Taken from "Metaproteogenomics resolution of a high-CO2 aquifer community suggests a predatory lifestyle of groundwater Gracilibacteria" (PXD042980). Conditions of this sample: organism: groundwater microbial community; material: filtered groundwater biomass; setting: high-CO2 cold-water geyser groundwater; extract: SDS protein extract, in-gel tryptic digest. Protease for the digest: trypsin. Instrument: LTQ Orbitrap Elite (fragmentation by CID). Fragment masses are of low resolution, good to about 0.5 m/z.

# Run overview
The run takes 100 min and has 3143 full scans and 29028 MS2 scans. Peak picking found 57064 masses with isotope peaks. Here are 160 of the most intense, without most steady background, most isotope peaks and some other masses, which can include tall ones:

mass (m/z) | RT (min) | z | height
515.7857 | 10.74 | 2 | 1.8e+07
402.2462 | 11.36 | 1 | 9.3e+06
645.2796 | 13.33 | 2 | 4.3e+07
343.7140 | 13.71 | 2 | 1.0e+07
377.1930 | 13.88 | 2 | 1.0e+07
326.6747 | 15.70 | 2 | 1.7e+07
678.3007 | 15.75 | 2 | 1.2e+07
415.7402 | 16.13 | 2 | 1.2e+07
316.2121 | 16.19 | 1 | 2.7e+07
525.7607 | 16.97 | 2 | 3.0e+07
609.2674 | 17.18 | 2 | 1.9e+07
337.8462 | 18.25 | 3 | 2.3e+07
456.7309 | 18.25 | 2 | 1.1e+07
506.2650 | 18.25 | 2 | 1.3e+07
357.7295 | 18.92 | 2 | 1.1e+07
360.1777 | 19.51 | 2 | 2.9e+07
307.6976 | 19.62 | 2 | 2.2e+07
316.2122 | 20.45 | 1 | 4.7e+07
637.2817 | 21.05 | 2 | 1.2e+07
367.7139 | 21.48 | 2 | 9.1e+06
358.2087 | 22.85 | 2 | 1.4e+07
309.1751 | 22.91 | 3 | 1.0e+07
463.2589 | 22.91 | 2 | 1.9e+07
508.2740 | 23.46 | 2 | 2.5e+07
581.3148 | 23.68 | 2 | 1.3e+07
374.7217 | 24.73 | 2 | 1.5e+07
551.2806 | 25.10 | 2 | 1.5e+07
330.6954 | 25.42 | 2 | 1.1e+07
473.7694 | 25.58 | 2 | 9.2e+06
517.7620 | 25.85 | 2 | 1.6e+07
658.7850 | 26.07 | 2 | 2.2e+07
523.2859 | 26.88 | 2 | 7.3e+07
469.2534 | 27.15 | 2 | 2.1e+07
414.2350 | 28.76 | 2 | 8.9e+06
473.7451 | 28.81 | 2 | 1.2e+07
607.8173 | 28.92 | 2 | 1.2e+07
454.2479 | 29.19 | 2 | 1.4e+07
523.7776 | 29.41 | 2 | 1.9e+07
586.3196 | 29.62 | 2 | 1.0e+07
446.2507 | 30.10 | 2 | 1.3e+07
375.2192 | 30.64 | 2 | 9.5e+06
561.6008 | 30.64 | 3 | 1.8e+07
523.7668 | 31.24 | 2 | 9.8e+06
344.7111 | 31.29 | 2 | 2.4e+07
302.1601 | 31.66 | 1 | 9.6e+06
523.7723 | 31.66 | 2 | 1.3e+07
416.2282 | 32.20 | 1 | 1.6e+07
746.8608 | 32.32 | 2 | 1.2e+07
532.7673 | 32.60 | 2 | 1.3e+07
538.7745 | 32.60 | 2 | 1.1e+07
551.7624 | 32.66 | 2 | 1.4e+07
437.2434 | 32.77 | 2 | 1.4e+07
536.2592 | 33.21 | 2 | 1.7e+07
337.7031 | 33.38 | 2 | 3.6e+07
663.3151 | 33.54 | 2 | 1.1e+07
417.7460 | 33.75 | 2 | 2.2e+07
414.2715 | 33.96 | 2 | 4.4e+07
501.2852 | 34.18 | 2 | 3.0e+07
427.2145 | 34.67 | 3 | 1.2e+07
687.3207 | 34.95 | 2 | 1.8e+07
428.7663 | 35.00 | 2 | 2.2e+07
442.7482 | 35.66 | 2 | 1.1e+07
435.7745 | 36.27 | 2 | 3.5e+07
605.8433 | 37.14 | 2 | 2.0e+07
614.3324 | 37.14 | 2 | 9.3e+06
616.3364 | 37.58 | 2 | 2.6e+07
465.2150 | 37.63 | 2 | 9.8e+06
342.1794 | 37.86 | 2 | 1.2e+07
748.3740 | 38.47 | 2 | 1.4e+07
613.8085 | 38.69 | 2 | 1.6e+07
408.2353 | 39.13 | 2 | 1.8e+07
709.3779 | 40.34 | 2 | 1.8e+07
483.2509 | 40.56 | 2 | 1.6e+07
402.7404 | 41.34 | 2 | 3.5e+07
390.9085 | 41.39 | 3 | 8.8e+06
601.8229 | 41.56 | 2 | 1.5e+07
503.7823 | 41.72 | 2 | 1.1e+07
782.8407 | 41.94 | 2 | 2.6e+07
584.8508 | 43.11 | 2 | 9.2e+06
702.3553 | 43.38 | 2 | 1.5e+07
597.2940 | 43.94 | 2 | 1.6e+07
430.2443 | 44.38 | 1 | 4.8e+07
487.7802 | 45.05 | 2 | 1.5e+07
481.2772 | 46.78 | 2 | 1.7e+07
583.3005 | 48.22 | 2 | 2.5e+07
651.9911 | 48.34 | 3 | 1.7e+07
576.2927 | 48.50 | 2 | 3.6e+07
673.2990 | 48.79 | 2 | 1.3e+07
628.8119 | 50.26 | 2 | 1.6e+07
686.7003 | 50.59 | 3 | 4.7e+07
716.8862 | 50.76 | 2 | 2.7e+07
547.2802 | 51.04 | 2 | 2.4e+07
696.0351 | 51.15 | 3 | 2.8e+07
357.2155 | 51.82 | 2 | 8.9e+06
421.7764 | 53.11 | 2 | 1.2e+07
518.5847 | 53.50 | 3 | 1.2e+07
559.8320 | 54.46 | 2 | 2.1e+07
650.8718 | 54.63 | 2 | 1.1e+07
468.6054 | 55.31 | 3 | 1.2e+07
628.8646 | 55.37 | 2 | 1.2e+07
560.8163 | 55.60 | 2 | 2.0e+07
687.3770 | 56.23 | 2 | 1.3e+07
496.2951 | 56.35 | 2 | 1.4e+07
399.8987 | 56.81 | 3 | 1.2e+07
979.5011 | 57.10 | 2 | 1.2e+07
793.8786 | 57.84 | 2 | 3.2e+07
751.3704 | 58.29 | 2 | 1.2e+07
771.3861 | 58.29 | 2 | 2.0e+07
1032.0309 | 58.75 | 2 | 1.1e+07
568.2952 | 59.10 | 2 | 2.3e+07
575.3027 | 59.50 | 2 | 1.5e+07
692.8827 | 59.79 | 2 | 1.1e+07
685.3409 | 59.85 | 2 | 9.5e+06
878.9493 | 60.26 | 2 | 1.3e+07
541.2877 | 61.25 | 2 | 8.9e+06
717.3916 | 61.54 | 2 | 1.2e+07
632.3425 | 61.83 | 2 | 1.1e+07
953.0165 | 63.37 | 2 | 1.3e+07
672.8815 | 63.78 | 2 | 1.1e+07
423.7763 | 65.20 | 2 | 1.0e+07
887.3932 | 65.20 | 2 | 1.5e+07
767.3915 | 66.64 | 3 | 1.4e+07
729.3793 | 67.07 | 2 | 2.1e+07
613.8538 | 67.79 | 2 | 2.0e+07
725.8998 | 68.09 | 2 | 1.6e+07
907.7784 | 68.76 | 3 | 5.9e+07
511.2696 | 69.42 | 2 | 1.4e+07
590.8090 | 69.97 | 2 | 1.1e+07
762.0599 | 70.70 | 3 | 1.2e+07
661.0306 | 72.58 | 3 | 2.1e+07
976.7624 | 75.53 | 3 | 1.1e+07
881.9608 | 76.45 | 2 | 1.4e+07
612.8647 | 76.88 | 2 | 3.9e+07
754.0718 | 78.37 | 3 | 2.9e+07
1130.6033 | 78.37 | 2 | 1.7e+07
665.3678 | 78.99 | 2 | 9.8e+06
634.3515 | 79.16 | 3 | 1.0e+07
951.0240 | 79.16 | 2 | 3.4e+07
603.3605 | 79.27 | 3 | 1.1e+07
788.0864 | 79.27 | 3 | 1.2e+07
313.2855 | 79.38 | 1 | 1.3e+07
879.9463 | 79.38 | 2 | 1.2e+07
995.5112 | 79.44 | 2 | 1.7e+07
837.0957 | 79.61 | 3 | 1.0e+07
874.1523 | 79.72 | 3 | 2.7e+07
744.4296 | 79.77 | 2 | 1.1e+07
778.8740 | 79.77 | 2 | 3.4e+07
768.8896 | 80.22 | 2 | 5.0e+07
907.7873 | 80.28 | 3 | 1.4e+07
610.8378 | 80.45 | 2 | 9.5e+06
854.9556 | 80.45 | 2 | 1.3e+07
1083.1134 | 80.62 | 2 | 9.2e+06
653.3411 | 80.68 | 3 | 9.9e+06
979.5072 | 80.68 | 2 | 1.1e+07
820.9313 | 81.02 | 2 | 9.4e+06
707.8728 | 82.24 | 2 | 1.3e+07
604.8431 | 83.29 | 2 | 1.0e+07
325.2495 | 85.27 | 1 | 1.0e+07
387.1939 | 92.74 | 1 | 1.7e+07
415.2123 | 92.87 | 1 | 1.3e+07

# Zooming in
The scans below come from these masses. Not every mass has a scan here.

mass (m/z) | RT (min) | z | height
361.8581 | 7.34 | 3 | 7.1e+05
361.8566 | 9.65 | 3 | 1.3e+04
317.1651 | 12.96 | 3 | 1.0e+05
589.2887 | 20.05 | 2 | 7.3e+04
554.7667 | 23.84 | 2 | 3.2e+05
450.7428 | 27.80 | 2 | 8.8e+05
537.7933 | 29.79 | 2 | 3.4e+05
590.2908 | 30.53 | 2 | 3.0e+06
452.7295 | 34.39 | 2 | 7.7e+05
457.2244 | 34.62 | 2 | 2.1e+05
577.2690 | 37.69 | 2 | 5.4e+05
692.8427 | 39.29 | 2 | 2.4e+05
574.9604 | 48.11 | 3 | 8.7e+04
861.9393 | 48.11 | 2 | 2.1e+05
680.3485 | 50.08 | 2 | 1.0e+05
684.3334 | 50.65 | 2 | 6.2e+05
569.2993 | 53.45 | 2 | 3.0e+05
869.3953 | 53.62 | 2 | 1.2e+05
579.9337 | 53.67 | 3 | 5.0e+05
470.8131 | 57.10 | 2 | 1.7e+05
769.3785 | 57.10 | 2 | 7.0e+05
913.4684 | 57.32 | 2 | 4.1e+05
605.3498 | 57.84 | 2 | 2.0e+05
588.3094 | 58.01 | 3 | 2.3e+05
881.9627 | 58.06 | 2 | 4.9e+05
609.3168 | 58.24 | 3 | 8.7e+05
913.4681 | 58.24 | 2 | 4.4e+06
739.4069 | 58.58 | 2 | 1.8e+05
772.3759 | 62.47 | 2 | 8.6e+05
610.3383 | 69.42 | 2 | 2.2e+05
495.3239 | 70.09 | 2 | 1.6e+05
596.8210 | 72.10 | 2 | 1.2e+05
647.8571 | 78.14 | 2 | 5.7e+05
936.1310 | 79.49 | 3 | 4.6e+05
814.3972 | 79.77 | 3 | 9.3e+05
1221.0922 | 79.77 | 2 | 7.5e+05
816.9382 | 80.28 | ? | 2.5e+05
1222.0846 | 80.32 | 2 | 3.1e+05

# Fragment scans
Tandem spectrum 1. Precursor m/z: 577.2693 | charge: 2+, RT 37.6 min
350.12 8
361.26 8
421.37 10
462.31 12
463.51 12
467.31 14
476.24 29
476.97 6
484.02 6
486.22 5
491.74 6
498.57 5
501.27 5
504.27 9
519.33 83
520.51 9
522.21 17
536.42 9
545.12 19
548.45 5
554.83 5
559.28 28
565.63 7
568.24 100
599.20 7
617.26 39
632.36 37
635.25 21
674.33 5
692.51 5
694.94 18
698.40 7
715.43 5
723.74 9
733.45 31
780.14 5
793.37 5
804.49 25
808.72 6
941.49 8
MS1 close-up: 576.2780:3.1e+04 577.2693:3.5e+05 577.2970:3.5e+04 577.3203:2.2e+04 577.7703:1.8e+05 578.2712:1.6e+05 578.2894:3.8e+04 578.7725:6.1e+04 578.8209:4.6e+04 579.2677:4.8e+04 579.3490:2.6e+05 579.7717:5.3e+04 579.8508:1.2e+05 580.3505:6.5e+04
Peptide candidates: {"SDM(+15.99)ATIGTWR": "secure, 99%"}
Peak labels:
- 350.12: b3
- 361.26: y2
- 421.37: b4
- 462.31: y3
- 467.31: y8-H2O^2
- 476.24: y8^2
- 501.27: y4-H2O
- 504.27: b5-H2O
- 519.33: y4
- 520.51: y4 iso1
- 522.21: b5
- 568.24: parent-H2O^2
- 617.26: b6-H2O
- 632.36: y5
- 635.25: b6
- 674.33: b7-H2O
- 715.43: y6-H2O
- 733.45: y6
- 793.37: b8
- 804.49: y7

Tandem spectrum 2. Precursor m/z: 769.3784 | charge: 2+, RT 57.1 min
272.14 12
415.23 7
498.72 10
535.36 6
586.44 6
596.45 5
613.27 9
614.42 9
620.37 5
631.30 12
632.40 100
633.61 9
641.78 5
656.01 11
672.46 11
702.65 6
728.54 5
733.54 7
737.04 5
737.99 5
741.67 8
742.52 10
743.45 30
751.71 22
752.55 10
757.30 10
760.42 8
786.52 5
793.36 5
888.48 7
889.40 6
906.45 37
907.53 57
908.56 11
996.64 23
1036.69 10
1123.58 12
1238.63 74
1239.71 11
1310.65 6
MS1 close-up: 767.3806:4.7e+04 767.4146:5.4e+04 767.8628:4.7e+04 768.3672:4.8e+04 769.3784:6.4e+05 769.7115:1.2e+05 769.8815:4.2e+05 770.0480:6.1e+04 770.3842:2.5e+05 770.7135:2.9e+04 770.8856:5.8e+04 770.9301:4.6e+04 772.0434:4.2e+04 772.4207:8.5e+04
Peptide candidates: {"WIDSEFQPSTLSK": "secure, 99%"}
Peak labels:
- 272.14: a2
- 415.23: b3
- 535.36: y5
- 613.27: b5-H2O
- 631.30: b5
- 632.40: y6
- 742.52: y7-H2O
- 743.45: y7-NH3
- 888.48: b7-H2O
- 906.45: b7
- 907.53: y8
- 908.56: y8 iso1
- 1036.69: y9
- 1123.58: y10
- 1238.63: y11
- 1239.71: y11 iso1

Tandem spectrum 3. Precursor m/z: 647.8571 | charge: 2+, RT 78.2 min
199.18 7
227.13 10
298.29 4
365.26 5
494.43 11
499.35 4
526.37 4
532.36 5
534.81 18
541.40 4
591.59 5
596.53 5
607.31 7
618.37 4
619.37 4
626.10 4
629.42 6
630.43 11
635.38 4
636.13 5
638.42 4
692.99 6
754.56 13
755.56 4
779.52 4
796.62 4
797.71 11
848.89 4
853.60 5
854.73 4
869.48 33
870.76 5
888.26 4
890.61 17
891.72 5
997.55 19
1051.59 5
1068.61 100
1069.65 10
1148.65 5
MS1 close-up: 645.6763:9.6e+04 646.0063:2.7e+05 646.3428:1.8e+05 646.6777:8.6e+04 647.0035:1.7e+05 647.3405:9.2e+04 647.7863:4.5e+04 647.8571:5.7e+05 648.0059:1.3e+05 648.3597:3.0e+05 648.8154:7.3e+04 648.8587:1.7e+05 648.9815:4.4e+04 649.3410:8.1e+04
Peptide candidates: {"LIAQDFIEAFK": "secure, 99%"}
Peak labels:
- 199.18: a2
- 227.13: b2
- 298.29: b3
- 365.26: y3
- 494.43: y4
- 499.35: y8^2
- 534.81: y9^2
- 541.40: b5
- 591.59: y10^2
- 607.31: y5
- 754.56: y6
- 755.56: y6 iso1
- 869.48: y7
- 997.55: y8
- 1051.59: y9-NH3
- 1068.61: y9
- 1069.65: y9 iso1
- 1148.65: b10

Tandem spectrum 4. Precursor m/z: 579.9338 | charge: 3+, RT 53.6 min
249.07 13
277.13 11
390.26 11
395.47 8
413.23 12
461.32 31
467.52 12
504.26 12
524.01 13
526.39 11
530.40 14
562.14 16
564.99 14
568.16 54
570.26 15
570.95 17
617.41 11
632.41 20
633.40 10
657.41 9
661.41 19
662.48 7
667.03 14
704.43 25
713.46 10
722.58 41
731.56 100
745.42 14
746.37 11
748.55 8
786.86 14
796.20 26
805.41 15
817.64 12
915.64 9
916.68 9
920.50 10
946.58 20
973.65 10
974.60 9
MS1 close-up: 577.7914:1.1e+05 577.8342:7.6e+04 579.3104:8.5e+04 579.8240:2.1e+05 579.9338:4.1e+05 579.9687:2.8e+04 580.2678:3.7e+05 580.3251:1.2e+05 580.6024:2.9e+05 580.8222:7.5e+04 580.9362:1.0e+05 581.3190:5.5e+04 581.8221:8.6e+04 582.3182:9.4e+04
Peptide candidates: {"FEEGHAFDGSSIAGWK": "secure, 99%"}
Peak labels:
- 249.07: a2
- 277.13: b2
- 390.26: y3
- 461.32: y4
- 467.52: b8^2
- 530.40: b10-H2O^2
- 570.26: y11^2
- 661.41: y6
- 662.48: y6 iso1
- 667.03: y13^2
- 722.58: y14-H2O^2
- 731.56: y14^2
- 748.55: y7
- 796.20: y15^2 or b15^2
- 805.41: y8
- 920.50: y9

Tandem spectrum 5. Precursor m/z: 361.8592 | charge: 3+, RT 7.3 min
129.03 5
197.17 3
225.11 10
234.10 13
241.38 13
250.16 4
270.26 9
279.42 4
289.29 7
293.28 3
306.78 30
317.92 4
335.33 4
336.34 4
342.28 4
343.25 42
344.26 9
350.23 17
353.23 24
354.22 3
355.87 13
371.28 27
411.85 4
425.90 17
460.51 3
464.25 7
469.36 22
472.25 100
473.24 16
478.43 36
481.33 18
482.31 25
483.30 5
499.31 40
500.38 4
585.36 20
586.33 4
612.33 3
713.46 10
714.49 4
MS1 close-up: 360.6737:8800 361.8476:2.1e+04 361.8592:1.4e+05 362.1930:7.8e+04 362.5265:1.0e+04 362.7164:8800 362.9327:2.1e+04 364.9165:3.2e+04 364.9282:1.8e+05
Peptide candidates: {"RADEIQHSK": "probable, 90%"}
Peak labels:
- 234.10: y2
- 241.38: y4-H2O^2
- 250.16: y4^2
- 293.28: b5^2
- 306.78: y5^2
- 343.25: b3
- 353.23: y3-H2O
- 355.87: parent-H2O^3
- 371.28: y3
- 425.90: b7^2
- 464.25: y8^2
- 469.36: b8^2
- 472.25: b4
- 473.24: b4 iso1
- 481.33: y4-H2O
- 482.31: y4-NH3
- 483.30: y4-NH3 iso1
- 499.31: y4
- 500.38: y4 iso1
- 585.36: b5
- 586.33: b5 iso1
- 612.33: y5
- 713.46: b6
- 714.49: b6 iso1

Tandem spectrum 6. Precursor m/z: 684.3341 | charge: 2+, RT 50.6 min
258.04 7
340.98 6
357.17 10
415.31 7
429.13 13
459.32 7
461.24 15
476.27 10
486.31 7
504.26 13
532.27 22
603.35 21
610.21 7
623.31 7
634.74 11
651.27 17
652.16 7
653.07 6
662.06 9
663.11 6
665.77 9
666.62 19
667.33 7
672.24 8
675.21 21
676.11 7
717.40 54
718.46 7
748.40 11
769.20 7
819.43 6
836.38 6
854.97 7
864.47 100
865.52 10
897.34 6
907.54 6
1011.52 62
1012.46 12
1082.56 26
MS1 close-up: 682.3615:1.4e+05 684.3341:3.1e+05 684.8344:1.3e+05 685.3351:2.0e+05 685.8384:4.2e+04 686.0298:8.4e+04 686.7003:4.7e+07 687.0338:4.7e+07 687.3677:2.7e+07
Peptide candidates: {"VGEAFFNAANEAK": "secure, 99%"}
Peak labels:
- 258.04: a3
- 357.17: b4
- 461.24: y4
- 476.27: a5
- 486.31: b5-H2O
- 504.26: b5
- 532.27: y5
- 603.35: y6
- 623.31: a6
- 634.74: y12^2
- 651.27: b6
- 652.16: b6 iso1
- 675.21: parent-H2O^2
- 717.40: y7
- 718.46: y7 iso1
- 748.40: b7-NH3
- 819.43: b8-NH3
- 836.38: b8
- 864.47: y8
- 865.52: y8 iso1
- 907.54: b9
- 1011.52: y9
- 1012.46: y9 iso1
- 1082.56: y10

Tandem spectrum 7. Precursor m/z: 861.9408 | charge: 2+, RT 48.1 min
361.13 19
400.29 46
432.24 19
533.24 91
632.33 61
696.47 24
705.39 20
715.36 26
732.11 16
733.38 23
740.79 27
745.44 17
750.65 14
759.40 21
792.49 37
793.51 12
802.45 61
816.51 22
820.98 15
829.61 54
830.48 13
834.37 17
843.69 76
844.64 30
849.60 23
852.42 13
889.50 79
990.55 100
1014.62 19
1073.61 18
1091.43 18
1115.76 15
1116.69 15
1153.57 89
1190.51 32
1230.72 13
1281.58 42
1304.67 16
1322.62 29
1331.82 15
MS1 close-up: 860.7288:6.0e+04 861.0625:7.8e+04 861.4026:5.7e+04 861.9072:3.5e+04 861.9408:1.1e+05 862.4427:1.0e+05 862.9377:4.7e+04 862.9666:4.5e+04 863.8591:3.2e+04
Peptide candidates: {"EIAQQYTSGLVTAGER": "secure, 99%"}
Peak labels:
- 361.13: y3
- 432.24: y4
- 533.24: y5
- 632.33: y6
- 696.47: y13-H2O^2
- 705.39: a6 or y13^2
- 715.36: b6-H2O
- 732.11: y14-H2O^2
- 733.38: b6
- 740.79: y14^2
- 745.44: y7
- 802.45: y8
- 816.51: b7-H2O
- 834.37: b7
- 889.50: y9
- 990.55: y10
- 1073.61: b10-H2O
- 1091.43: b10
- 1153.57: y11
- 1190.51: b11
- 1281.58: y12

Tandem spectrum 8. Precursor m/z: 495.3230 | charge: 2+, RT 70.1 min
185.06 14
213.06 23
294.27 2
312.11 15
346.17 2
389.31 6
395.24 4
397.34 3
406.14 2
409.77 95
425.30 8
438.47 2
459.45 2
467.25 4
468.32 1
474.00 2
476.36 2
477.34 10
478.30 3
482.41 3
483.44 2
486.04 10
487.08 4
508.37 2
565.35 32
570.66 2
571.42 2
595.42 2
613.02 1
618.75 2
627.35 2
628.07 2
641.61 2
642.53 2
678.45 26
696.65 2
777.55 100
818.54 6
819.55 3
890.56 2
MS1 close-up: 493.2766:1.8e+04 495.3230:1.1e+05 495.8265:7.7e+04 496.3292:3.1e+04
Peptide candidates: {"VIVLGLTFK": "secure, 98%"}
Peak labels:
- 185.06: a2
- 213.06: b2
- 312.11: b3
- 389.31: y7^2
- 395.24: y3
- 397.34: a4
- 425.30: b4
- 482.41: b5
- 486.04: parent-H2O^2
- 508.37: y4
- 565.35: y5
- 595.42: b6
- 678.45: y6
- 777.55: y7

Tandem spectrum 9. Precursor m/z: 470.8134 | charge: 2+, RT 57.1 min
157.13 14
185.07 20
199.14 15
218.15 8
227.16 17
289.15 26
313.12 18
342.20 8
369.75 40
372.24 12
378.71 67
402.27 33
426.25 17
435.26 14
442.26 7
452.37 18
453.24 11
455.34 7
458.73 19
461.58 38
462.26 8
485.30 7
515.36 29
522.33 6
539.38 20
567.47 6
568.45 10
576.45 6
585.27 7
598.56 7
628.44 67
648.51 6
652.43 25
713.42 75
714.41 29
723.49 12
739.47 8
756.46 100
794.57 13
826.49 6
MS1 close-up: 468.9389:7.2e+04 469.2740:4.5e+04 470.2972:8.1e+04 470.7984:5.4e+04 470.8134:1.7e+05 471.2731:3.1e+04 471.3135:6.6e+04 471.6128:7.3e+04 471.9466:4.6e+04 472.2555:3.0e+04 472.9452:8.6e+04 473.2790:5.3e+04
Peptide candidates: {"ALQLLLAAK": "secure, 99%"}
Peak labels:
- 157.13: a2
- 185.07: b2
- 218.15: y2
- 289.15: y3
- 313.12: b3
- 378.71: y7^2
- 402.27: y4
- 426.25: b4
- 435.26: y8^2
- 461.58: parent-H2O^2
- 515.36: y5
- 522.33: b5-NH3
- 539.38: b5
- 628.44: y6
- 652.43: b6
- 723.49: b7
- 739.47: y7-NH3
- 756.46: y7
- 794.57: b8

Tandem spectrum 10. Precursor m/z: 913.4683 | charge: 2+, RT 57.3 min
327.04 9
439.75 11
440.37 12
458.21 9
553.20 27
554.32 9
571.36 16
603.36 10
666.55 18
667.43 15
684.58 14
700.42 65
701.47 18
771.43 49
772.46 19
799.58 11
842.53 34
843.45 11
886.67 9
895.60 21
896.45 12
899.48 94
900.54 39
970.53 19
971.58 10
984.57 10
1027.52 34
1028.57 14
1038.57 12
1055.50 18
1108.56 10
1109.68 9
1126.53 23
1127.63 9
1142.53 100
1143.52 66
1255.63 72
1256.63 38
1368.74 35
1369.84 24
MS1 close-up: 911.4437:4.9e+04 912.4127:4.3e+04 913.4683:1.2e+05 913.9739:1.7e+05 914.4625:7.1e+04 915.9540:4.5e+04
Peptide candidates: {"ENTIIIDGAGPAADIEAR": "favoured, 70%", "ENTIIIDGAGAPADIEAR": "outside chance, 20%"}
Peak labels (best match):
- 327.04: b3-H2O
- 440.37: b4-H2O
- 458.21: b4
- 553.20: b5-H2O
- 571.36: b5
- 603.36: y5
- 666.55: b6-H2O
- 771.43: a7
- 799.58: b7
- 842.53: y8
- 843.45: y8 iso1
- 899.48: y9
- 900.54: y9 iso1
- 970.53: y10
- 971.58: y10 iso1
- 984.57: b10
- 1027.52: y11
- 1028.57: y11 iso1
- 1142.53: y12
- 1143.52: y12 iso1
- 1255.63: y13
- 1256.63: y13 iso1
- 1368.74: y14
- 1369.84: y14 iso1

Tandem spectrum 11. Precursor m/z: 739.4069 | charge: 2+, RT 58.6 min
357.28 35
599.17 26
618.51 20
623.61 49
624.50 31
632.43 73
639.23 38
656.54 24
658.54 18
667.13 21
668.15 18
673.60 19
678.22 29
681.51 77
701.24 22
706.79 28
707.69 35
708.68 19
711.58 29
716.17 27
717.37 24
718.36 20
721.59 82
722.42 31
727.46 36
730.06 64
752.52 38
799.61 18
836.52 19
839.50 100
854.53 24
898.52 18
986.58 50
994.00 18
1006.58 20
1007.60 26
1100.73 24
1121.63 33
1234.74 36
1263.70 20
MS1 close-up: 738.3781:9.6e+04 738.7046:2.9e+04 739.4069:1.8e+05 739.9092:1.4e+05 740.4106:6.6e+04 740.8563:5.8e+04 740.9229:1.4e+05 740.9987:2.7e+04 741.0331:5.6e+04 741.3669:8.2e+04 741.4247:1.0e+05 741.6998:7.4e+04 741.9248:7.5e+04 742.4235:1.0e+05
Peptide candidates: {"TIYNFSAGPAVLPK": "secure, 99%"}
Peak labels:
- 357.28: y3
- 624.50: y6
- 632.43: y12^2
- 639.23: b5
- 681.51: y7
- 752.52: y8
- 836.52: b8-H2O
- 839.50: y9
- 854.53: b8
- 986.58: y10
- 1100.73: y11
- 1121.63: b11
- 1234.74: b12
- 1263.70: y12

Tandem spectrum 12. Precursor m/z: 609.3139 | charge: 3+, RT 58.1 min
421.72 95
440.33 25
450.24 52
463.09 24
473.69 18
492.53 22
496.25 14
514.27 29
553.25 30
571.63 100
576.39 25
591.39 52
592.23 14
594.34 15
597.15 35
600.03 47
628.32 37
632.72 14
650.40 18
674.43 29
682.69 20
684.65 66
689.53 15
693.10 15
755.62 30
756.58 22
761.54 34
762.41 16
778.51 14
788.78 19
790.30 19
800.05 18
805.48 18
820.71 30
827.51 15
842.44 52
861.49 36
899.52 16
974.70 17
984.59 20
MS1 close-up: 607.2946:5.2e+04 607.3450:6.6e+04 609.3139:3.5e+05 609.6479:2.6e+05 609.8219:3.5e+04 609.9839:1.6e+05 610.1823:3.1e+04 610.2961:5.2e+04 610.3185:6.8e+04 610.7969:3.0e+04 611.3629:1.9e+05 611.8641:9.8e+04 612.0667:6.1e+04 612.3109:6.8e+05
Peptide candidates: {"ENTIIIDGAGPAADIEAR": "probable, 90%"}
Peak labels:
- 421.72: y8^2
- 440.33: b4-H2O
- 450.24: y9^2
- 514.27: y11^2
- 571.63: y12^2 or b5
- 628.32: y13^2
- 674.43: y6
- 684.65: b6 or y14^2
- 842.44: y8
- 899.52: y9
- 984.59: b10

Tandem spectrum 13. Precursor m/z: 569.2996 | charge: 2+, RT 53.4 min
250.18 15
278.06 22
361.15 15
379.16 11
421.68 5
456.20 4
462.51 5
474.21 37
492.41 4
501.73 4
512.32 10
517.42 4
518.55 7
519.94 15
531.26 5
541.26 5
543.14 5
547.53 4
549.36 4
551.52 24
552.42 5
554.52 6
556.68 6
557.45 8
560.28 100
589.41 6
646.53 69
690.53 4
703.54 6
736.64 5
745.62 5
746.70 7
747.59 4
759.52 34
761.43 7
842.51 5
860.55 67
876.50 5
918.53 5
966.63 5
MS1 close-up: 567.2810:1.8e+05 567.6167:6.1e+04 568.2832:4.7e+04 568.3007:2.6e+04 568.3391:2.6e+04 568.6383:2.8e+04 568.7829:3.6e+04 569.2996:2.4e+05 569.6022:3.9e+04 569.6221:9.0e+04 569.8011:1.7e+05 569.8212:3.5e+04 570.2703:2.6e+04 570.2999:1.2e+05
Peptide candidates: {"NYTIGDVLSR": "uncertain, 50%", "NYTIGDVISR": "uncertain, 50%"}
Peak labels (best match):
- 250.18: a2
- 278.06: b2
- 361.15: b3-H2O
- 379.16: b3
- 474.21: y4 or b4-H2O
- 492.41: b4
- 512.32: y9^2
- 531.26: b5-H2O
- 549.36: b5
- 560.28: parent-H2O^2
- 589.41: y5
- 646.53: y6
- 759.52: y7
- 842.51: y8-H2O
- 860.55: y8
- 876.50: b8

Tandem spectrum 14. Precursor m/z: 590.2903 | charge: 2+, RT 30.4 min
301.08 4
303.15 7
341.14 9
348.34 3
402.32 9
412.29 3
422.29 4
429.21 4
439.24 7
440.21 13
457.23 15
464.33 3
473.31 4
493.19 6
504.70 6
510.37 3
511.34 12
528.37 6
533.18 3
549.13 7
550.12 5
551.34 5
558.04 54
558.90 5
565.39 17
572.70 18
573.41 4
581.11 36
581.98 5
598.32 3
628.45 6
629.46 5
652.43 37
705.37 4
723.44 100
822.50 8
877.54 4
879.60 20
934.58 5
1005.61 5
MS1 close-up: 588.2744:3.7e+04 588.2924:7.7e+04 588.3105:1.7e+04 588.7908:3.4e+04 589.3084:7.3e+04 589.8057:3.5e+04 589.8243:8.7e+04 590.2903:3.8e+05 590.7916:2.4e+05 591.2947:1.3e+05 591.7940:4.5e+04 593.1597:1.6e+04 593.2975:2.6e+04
Peptide candidates: {"GNEGVASYVQR": "secure, 99%"}
Peak labels:
- 301.08: b3
- 303.15: y2
- 341.14: b4-NH3
- 402.32: y3
- 439.24: b5-H2O
- 440.21: b5-NH3
- 457.23: b5
- 510.37: b6-H2O
- 511.34: b6-NH3
- 528.37: b6
- 565.39: y4
- 581.11: parent-H2O^2
- 598.32: b7-NH3
- 652.43: y5
- 705.37: y6-H2O
- 723.44: y6
- 822.50: y7
- 877.54: b9
- 879.60: y8
- 1005.61: b10

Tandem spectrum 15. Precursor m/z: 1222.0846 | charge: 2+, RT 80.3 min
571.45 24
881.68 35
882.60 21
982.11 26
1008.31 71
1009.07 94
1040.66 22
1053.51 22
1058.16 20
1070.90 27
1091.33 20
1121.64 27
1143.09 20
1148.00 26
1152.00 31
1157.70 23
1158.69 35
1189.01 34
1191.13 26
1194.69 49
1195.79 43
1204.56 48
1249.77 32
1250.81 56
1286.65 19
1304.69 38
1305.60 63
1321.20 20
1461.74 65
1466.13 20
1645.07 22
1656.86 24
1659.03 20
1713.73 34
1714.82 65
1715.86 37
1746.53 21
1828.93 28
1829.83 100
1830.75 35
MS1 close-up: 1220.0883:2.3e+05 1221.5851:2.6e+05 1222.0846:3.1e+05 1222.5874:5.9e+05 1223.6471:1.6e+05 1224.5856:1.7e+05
Peptide candidates: {"AGTVVWN(+0.98)GPVGVFEFDQFGEGTK selected as M+1": "favoured, 75%", "something unlisted": "outside chance, 25%"}
Peak labels:
- 881.68: y8
- 882.60: y8 iso1
- 1008.31: y18^2
- 1121.64: b12-NH3
- 1157.70: y10 or y21^2
- 1286.65: y11-H2O
- 1304.69: y11
- 1656.86: y15
- 1659.03: b16-H2O
- 1713.73: y16
- 1828.93: y17

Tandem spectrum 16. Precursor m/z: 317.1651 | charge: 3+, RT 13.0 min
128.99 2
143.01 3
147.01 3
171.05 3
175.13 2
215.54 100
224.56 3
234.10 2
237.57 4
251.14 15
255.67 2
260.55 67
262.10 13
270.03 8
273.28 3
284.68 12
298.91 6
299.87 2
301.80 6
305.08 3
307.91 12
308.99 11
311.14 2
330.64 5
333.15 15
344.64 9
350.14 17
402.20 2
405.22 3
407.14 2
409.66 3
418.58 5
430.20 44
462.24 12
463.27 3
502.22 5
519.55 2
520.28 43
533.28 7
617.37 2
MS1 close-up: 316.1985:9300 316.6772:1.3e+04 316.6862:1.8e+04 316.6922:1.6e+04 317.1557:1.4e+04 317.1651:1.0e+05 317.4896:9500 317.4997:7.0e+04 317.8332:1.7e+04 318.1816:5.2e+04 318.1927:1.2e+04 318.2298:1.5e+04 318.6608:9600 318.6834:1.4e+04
Peptide candidates: {"IHPGDPADK": "probable, 90%"}
Peak labels:
- 147.01: y1
- 215.54: y4^2
- 251.14: b2
- 260.55: b5^2
- 262.10: y2
- 273.28: y5^2
- 301.80: y6^2
- 333.15: y3
- 344.64: b7^2
- 350.14: y7^2
- 402.20: b8^2
- 405.22: b4
- 418.58: y8^2
- 430.20: y4
- 502.22: b5-H2O
- 520.28: b5
- 617.37: b6

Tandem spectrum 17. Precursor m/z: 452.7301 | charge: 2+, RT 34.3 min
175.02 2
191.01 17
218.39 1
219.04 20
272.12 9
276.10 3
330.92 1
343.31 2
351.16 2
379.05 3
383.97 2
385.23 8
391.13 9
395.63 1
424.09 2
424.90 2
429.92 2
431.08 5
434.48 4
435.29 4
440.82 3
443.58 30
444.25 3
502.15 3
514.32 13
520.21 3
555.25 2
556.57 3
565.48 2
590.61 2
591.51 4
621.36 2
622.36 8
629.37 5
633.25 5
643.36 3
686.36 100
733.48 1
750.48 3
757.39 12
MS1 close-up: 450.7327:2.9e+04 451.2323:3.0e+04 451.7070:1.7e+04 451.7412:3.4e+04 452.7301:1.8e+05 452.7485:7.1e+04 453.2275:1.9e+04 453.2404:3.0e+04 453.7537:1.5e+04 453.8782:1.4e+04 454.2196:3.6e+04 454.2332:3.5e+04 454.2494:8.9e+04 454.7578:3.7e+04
Peptide candidates: {"FAGDELPR": "secure, 99%"}
Peak labels:
- 175.02: y1
- 191.01: a2
- 219.04: b2
- 272.12: y2
- 276.10: b3
- 385.23: y3
- 391.13: b4
- 443.58: parent-H2O^2
- 502.15: b5-H2O
- 514.32: y4
- 520.21: b5
- 629.37: y5
- 633.25: b6
- 686.36: y6
- 757.39: y7

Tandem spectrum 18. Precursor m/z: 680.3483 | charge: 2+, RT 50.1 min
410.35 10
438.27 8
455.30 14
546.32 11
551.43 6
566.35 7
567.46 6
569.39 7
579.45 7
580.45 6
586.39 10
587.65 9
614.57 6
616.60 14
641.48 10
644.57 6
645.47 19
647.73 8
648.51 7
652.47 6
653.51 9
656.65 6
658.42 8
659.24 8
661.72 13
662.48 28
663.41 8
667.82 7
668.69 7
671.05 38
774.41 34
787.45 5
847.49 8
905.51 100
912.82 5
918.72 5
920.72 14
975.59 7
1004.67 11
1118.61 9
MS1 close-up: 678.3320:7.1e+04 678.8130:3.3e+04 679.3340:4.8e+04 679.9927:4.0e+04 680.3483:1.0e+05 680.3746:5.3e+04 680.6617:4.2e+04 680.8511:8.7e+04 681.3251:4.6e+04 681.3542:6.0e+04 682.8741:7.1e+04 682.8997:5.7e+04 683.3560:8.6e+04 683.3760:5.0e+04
Peptide candidates: {"AGLNVMEVNDAVK": "secure, 98%"}
Peak labels:
- 438.27: b5-NH3
- 455.30: b5
- 546.32: y5
- 569.39: b6-NH3
- 586.39: b6
- 616.60: y11^2
- 645.47: y6
- 671.05: parent-H2O^2
- 774.41: y7
- 905.51: y8
- 1004.67: y9
- 1118.61: y10

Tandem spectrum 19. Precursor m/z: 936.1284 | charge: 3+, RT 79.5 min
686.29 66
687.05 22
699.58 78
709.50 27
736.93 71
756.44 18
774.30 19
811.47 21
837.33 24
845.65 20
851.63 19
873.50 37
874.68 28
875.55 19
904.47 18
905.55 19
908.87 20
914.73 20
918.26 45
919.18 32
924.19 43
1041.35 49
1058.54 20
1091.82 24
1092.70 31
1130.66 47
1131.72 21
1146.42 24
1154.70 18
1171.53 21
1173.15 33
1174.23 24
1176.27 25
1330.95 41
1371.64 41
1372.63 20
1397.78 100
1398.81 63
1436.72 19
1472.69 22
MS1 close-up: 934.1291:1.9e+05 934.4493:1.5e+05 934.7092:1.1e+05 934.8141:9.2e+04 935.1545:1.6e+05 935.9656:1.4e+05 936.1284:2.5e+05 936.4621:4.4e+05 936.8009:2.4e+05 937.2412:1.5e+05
Peptide candidates: {"QLGIFSQVGQLYTPQDADQLM(+15.99)FYK": "probable, 90%"}
Peak labels:
- 686.29: y11^2
- 709.50: b13-H2O^2
- 736.93: y12^2
- 756.44: b7-H2O
- 774.30: b7
- 873.50: b8
- 924.19: b17^2
- 1058.54: b10
- 1146.42: y9
- 1154.70: b11-NH3
- 1171.53: b11
- 1330.95: b23^2
- 1371.64: y11
- 1372.63: y11 iso1
- 1472.69: y12

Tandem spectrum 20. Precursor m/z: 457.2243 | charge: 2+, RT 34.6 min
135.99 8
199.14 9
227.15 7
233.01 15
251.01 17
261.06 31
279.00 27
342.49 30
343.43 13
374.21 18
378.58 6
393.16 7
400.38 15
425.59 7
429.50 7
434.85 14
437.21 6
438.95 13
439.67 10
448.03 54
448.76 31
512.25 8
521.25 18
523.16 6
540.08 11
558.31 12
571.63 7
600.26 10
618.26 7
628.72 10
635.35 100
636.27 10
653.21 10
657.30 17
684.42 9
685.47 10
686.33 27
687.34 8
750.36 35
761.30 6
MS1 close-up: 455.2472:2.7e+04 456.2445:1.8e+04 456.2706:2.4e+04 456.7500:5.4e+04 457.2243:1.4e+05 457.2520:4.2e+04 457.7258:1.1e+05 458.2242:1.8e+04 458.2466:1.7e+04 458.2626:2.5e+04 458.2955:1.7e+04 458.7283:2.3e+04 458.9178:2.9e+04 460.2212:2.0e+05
Peptide candidates: {"YDNFIGGK": "secure, 99%"}
Peak labels:
- 251.01: a2
- 261.06: y3
- 279.00: b2
- 374.21: y4
- 393.16: b3
- 448.03: parent-H2O^2
- 512.25: a4
- 521.25: y5
- 523.16: b4-NH3
- 540.08: b4
- 618.26: y6-NH3
- 635.35: y6
- 636.27: y6 iso1
- 653.21: b5
- 750.36: y7

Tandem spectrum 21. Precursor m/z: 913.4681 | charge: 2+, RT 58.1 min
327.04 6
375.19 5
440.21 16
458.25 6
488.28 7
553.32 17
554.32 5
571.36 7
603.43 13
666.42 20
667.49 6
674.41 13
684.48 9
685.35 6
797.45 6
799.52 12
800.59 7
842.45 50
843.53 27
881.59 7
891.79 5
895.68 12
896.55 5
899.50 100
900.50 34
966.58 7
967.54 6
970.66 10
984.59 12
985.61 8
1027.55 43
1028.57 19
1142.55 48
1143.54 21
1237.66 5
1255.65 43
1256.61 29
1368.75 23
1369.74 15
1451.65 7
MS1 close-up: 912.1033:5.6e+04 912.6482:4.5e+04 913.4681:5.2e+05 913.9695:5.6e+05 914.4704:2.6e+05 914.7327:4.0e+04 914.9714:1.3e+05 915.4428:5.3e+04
Same neutral mass as scan 12, in a different charge state and at about the same time. Recurring here: that scan's b10, y6, y8 and y9.
Peptide candidates: {"ENTIIIDGAGPAADIEAR": "secure, 99%"}
Peak labels:
- 327.04: b3-H2O
- 375.19: y3
- 440.21: b4-H2O
- 458.25: b4
- 488.28: y4
- 553.32: b5-H2O
- 571.36: b5
- 603.43: y5
- 666.42: b6-H2O
- 674.41: y6
- 684.48: b6
- 799.52: b7
- 800.59: b7 iso1
- 842.45: y8
- 843.53: y8 iso1
- 881.59: y9-H2O
- 899.50: y9
- 900.50: y9 iso1
- 966.58: b10-H2O
- 970.66: y10
- 984.59: b10
- 985.61: b10 iso1
- 1027.55: y11
- 1028.57: y11 iso1
- 1142.55: y12
- 1143.54: y12 iso1
- 1237.66: y13-H2O
- 1255.65: y13
- 1256.61: y13 iso1
- 1368.75: y14
- 1369.74: y14 iso1
- 1451.65: b15

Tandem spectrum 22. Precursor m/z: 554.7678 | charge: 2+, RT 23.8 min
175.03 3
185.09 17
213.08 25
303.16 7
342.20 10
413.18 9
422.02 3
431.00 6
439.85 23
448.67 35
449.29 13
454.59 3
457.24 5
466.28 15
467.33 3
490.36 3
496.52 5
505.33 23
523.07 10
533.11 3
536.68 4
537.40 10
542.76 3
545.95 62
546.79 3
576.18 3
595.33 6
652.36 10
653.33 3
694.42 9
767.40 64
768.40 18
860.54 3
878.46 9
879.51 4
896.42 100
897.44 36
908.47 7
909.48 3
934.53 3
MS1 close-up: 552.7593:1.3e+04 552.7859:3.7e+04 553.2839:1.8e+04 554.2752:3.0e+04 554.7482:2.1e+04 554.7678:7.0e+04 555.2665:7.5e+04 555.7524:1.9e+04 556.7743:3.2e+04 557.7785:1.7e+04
Peptide candidates: {"VLEN(+0.98)GEYQR": "secure, 99%"}
Peak labels:
- 175.03: y1
- 185.09: a2
- 213.08: b2
- 303.16: y2
- 342.20: b3
- 439.85: y7-H2O^2
- 448.67: y7^2
- 449.29: y3-NH3
- 457.24: b4
- 466.28: y3
- 467.33: y3 iso1
- 505.33: y8^2
- 545.95: parent-H2O^2
- 595.33: y4
- 652.36: y5
- 653.33: y5 iso1
- 767.40: y6
- 768.40: y6 iso1
- 878.46: y7-H2O
- 879.51: y7-H2O iso1
- 896.42: y7
- 897.44: y7 iso1
- 934.53: b8

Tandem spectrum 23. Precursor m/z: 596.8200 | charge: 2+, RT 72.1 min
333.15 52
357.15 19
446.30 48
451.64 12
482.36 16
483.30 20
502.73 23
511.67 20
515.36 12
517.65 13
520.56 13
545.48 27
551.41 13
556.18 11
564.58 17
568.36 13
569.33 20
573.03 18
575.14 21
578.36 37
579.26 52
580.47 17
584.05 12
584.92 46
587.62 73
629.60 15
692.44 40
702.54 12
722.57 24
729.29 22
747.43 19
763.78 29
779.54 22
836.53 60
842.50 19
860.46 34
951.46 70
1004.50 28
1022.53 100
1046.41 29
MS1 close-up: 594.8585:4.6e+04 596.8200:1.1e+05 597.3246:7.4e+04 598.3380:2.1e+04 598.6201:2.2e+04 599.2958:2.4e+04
Peptide candidates: {"GLADGSFVIWK": "secure, 99%"}
Peak labels:
- 333.15: y2
- 357.15: b4
- 446.30: y3
- 483.30: b6-H2O
- 545.48: y4
- 568.36: y10^2
- 587.62: parent-H2O^2
- 692.44: y5
- 729.29: b8-H2O
- 747.43: b8
- 779.54: y6
- 836.53: y7
- 842.50: b9-H2O
- 860.46: b9
- 951.46: y8
- 1004.50: y9-H2O
- 1022.53: y9
- 1046.41: b10

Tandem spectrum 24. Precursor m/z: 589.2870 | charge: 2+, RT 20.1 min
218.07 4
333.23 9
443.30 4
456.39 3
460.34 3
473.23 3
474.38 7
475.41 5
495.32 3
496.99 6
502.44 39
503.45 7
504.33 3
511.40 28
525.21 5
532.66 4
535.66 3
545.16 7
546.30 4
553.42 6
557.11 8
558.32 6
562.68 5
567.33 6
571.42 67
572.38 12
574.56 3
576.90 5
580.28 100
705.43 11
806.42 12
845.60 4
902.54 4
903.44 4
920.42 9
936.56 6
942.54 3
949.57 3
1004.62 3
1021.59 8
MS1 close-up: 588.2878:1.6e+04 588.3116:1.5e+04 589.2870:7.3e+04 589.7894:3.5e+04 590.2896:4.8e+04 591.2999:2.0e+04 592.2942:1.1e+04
Peptide candidates: no peptide assigned

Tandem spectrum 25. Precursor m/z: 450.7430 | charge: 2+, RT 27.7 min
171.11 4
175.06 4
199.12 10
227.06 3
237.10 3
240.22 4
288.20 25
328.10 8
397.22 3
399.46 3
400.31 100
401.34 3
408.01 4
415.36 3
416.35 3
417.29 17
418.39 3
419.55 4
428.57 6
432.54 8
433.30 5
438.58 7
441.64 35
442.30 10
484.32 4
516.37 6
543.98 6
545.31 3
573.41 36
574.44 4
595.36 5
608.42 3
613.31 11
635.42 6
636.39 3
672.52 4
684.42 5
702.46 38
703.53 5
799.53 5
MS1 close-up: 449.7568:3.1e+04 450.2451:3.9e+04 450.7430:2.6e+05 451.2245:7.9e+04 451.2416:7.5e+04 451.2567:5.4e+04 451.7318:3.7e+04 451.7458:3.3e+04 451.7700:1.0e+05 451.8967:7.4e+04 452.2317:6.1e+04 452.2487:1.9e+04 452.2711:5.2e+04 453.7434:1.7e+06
Peptide candidates: {"TPEGVELR": "secure, 99%"}
Peak labels:
- 171.11: a2
- 175.06: y1
- 199.12: b2
- 288.20: y2
- 328.10: b3
- 400.31: y7^2
- 417.29: y3
- 418.39: y3 iso1
- 441.64: parent-H2O^2
- 484.32: b5
- 516.37: y4
- 573.41: y5
- 574.44: y5 iso1
- 595.36: b6-H2O
- 613.31: b6
- 684.42: y6-H2O
- 702.46: y6
- 703.53: y6 iso1
- 799.53: y7

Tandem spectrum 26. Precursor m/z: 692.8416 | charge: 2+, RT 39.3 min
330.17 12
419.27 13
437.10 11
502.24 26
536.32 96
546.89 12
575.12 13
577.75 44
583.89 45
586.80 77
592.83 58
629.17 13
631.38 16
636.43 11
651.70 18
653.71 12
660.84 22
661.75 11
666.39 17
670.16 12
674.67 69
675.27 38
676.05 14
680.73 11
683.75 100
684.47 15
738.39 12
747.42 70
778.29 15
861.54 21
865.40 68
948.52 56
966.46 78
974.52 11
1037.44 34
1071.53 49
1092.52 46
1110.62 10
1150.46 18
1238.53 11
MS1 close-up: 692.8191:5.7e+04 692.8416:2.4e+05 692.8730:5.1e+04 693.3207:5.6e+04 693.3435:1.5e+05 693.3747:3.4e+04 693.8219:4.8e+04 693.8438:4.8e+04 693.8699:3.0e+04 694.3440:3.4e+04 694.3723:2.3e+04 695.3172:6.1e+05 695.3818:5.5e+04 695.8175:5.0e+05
Peptide candidates: {"LSFATSM(+15.99)ENLQK": "secure, 99%"}
Peak labels:
- 330.17: b3-H2O
- 419.27: b4
- 502.24: y4 or b5-H2O
- 592.83: y10^2
- 631.38: y5
- 636.43: y11^2
- 683.75: parent-H2O^2
- 778.29: y6
- 865.40: y7
- 966.46: y8
- 1037.44: y9
- 1092.52: b10-H2O
- 1110.62: b10
- 1238.53: b11

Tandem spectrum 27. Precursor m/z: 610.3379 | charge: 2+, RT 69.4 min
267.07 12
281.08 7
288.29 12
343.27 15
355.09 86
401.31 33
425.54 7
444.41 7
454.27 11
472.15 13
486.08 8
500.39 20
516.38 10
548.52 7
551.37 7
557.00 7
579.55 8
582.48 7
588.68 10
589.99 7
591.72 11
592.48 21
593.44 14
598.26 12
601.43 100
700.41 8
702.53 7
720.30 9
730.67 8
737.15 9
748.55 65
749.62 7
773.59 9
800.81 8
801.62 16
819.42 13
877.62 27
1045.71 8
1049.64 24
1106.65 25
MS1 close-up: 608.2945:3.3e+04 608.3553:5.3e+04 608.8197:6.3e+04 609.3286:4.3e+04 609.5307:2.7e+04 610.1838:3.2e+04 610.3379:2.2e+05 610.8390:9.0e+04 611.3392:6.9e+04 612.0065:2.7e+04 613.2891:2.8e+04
Peptide candidates: {"LGGDEFTVLLR": "secure, 99%"}
Peak labels:
- 288.29: y2
- 343.27: b4
- 401.31: y3
- 454.27: b5-H2O
- 472.15: b5
- 500.39: y4
- 516.38: y9-H2O^2
- 720.30: b7
- 748.55: y6
- 749.62: y6 iso1
- 819.42: b8
- 877.62: y7
- 1045.71: b10
- 1049.64: y9
- 1106.65: y10

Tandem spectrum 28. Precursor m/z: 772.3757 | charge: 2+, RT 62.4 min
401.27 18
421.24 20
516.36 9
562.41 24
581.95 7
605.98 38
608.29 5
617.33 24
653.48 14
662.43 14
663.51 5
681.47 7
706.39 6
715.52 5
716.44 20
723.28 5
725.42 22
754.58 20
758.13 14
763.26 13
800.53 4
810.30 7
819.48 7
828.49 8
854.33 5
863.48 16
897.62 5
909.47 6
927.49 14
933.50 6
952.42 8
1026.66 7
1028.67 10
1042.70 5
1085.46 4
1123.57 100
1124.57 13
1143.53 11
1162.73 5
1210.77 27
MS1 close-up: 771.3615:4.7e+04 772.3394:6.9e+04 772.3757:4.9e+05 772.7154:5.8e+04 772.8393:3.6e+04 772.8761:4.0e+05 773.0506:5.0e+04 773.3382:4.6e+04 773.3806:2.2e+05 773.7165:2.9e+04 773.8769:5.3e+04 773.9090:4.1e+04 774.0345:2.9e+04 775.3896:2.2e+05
Peptide candidates: {"GYISPYFVTDPER": "secure, 99%"}
Peak labels:
- 401.27: y3
- 421.24: b4
- 516.36: y4
- 562.41: y9^2
- 605.98: y10^2
- 617.33: y5
- 653.48: y11-H2O^2 or a6
- 662.43: y11^2
- 681.47: b6
- 716.44: y6
- 763.26: parent-H2O^2
- 800.53: a7
- 810.30: b7-H2O
- 828.49: b7
- 863.48: y7
- 909.47: b8-H2O
- 927.49: b8
- 1026.66: y8
- 1028.67: b9
- 1123.57: y9
- 1124.57: y9 iso1
- 1143.53: b10
- 1210.77: y10

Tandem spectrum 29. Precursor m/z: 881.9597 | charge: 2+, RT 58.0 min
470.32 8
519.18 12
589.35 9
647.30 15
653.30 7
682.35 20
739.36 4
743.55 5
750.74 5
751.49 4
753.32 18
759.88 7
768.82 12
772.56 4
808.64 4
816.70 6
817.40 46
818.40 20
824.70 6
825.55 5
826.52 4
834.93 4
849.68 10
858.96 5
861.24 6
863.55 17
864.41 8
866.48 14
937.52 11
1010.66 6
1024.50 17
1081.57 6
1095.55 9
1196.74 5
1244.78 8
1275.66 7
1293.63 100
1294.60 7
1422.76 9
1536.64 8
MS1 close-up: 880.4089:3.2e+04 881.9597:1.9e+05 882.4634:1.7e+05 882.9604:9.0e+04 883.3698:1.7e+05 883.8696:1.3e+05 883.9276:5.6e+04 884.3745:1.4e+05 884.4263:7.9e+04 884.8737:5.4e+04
Peptide candidates: {"IINEPTAASLAYGLDKS": "probable, 95%"}
Peak labels:
- 470.32: b4
- 519.18: y5
- 647.30: y13^2
- 682.35: y6
- 739.36: b7
- 753.32: y7
- 759.88: y15-H2O^2
- 768.82: y15^2
- 866.48: y8
- 1010.66: b10
- 1024.50: y10
- 1081.57: b11
- 1095.55: y11
- 1196.74: y12
- 1244.78: b12
- 1275.66: y13-H2O
- 1293.63: y13
- 1294.60: y13 iso1
- 1422.76: y14
- 1536.64: y15

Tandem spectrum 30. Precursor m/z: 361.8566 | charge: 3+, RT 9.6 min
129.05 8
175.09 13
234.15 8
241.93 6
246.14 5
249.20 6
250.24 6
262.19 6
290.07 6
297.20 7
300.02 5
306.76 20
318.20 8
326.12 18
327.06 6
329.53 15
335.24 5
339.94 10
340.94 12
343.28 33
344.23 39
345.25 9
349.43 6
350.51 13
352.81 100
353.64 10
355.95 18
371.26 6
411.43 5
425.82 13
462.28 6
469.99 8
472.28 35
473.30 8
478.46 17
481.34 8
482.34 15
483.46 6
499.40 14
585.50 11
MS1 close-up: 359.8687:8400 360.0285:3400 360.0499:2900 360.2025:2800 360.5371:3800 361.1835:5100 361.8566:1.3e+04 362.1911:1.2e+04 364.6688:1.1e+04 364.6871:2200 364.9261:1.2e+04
Same precursor as scan 5, but 2 min later. Recurring here: that scan's b3, b4, b5, b7^2, y2, y4 and y5^2.
Peptide candidates: {"RADEIQHSK": "secure, 98%"}
Peak labels:
- 234.15: y2
- 306.76: y5^2
- 343.28: b3
- 355.95: parent-H2O^3
- 425.82: b7^2
- 472.28: b4
- 473.30: b4 iso1
- 482.34: y4-NH3
- 483.46: y4-NH3 iso1
- 499.40: y4
- 585.50: b5

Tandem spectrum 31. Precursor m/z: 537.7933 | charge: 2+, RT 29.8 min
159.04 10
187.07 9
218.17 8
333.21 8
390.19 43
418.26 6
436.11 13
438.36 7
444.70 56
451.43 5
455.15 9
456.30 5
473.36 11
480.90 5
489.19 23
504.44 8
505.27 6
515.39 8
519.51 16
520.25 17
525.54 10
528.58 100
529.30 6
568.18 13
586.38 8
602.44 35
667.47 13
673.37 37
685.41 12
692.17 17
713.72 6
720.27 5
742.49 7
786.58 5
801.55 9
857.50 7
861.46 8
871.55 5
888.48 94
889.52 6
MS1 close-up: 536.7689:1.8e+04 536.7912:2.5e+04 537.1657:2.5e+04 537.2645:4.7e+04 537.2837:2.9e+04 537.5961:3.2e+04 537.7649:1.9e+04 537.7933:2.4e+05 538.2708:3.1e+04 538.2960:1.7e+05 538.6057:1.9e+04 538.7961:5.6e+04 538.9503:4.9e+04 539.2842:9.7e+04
Peptide candidates: {"SVSQALVGDAK": "secure, 99%"}
Peak labels:
- 159.04: a2
- 187.07: b2
- 218.17: y2
- 333.21: y3
- 390.19: y4
- 444.70: y9^2
- 455.15: b5-H2O
- 473.36: b5
- 489.19: y5
- 528.58: parent-H2O^2
- 586.38: b6
- 602.44: y6
- 667.47: b7-H2O
- 673.37: y7
- 685.41: b7
- 742.49: b8
- 801.55: y8
- 857.50: b9
- 871.55: y9-NH3
- 888.48: y9
- 889.52: y9 iso1

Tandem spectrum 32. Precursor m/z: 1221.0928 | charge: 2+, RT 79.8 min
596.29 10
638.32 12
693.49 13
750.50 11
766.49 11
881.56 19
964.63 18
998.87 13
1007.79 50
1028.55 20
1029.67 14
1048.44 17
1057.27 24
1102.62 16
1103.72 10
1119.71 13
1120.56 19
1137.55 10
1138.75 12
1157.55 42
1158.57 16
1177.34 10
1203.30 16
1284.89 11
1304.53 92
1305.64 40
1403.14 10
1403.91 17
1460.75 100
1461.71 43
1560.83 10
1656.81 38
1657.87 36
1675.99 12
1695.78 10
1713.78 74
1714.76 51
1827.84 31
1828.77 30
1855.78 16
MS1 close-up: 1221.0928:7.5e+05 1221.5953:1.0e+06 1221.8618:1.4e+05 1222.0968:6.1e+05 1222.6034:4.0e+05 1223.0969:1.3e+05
Peptide candidates: {"AGTVVWNGPVGVFEFDQFGEGTK": "secure, 99%"}
Peak labels:
- 596.29: b6-H2O
- 638.32: y6
- 693.49: y12-H2O^2
- 766.49: y7
- 881.56: y8
- 964.63: b10-NH3
- 1007.79: y18^2
- 1028.55: y9
- 1029.67: y9 iso1
- 1057.27: y19^2
- 1119.71: b12-H2O
- 1120.56: b12-NH3
- 1137.55: b12
- 1157.55: y10
- 1158.57: y10 iso1
- 1304.53: y11
- 1305.64: y11 iso1
- 1460.75: y13
- 1461.71: y13 iso1
- 1560.83: b15
- 1656.81: y15
- 1657.87: y15 iso1
- 1675.99: b16
- 1695.78: y16-H2O
- 1713.78: y16
- 1714.76: y16 iso1
- 1827.84: y17
- 1828.77: y17 iso1

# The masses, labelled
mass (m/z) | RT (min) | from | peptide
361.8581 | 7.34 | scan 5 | RADEIQHSK
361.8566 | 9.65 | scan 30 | RADEIQHSK
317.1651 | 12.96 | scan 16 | IHPGDPADK
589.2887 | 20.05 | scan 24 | unlabelled
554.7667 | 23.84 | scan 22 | VLEN(+0.98)GEYQR
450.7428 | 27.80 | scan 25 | TPEGVELR
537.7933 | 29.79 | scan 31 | SVSQALVGDAK
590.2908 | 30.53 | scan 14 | GNEGVASYVQR
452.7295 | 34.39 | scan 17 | FAGDELPR
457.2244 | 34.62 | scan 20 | YDNFIGGK
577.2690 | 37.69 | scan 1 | SDM(+15.99)ATIGTWR
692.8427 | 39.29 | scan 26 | LSFATSM(+15.99)ENLQK
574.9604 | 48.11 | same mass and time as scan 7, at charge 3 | EIAQQYTSGLVTAGER
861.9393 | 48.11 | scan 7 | EIAQQYTSGLVTAGER
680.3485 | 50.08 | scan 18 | AGLNVMEVNDAVK
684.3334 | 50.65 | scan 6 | VGEAFFNAANEAK
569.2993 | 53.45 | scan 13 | NYTIGDVLSR (I or L uncertain)
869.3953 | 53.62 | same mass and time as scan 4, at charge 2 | FEEGHAFDGSSIAGWK
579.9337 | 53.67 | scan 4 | FEEGHAFDGSSIAGWK
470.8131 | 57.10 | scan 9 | ALQLLLAAK
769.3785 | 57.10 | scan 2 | WIDSEFQPSTLSK
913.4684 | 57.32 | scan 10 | ENTIIIDGAGPAADIEAR (uncertain)
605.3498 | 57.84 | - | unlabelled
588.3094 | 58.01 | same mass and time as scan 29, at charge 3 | IINEPTAASLAYGLDKS
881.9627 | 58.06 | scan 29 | IINEPTAASLAYGLDKS
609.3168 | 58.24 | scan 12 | ENTIIIDGAGPAADIEAR
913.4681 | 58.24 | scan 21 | ENTIIIDGAGPAADIEAR
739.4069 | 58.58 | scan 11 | TIYNFSAGPAVLPK
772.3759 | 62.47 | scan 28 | GYISPYFVTDPER
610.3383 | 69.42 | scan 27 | LGGDEFTVLLR
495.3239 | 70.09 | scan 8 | VIVLGLTFK
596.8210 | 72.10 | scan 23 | GLADGSFVIWK
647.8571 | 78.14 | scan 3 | LIAQDFIEAFK
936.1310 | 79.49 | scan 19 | QLGIFSQVGQLYTPQDADQLM(+15.99)FYK
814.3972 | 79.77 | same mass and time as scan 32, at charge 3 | AGTVVWNGPVGVFEFDQFGEGTK
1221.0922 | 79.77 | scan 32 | AGTVVWNGPVGVFEFDQFGEGTK
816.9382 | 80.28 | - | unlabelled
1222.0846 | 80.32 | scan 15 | AGTVVWN(+0.98)GPVGVFEFDQFGEGTK selected as M+1 (uncertain)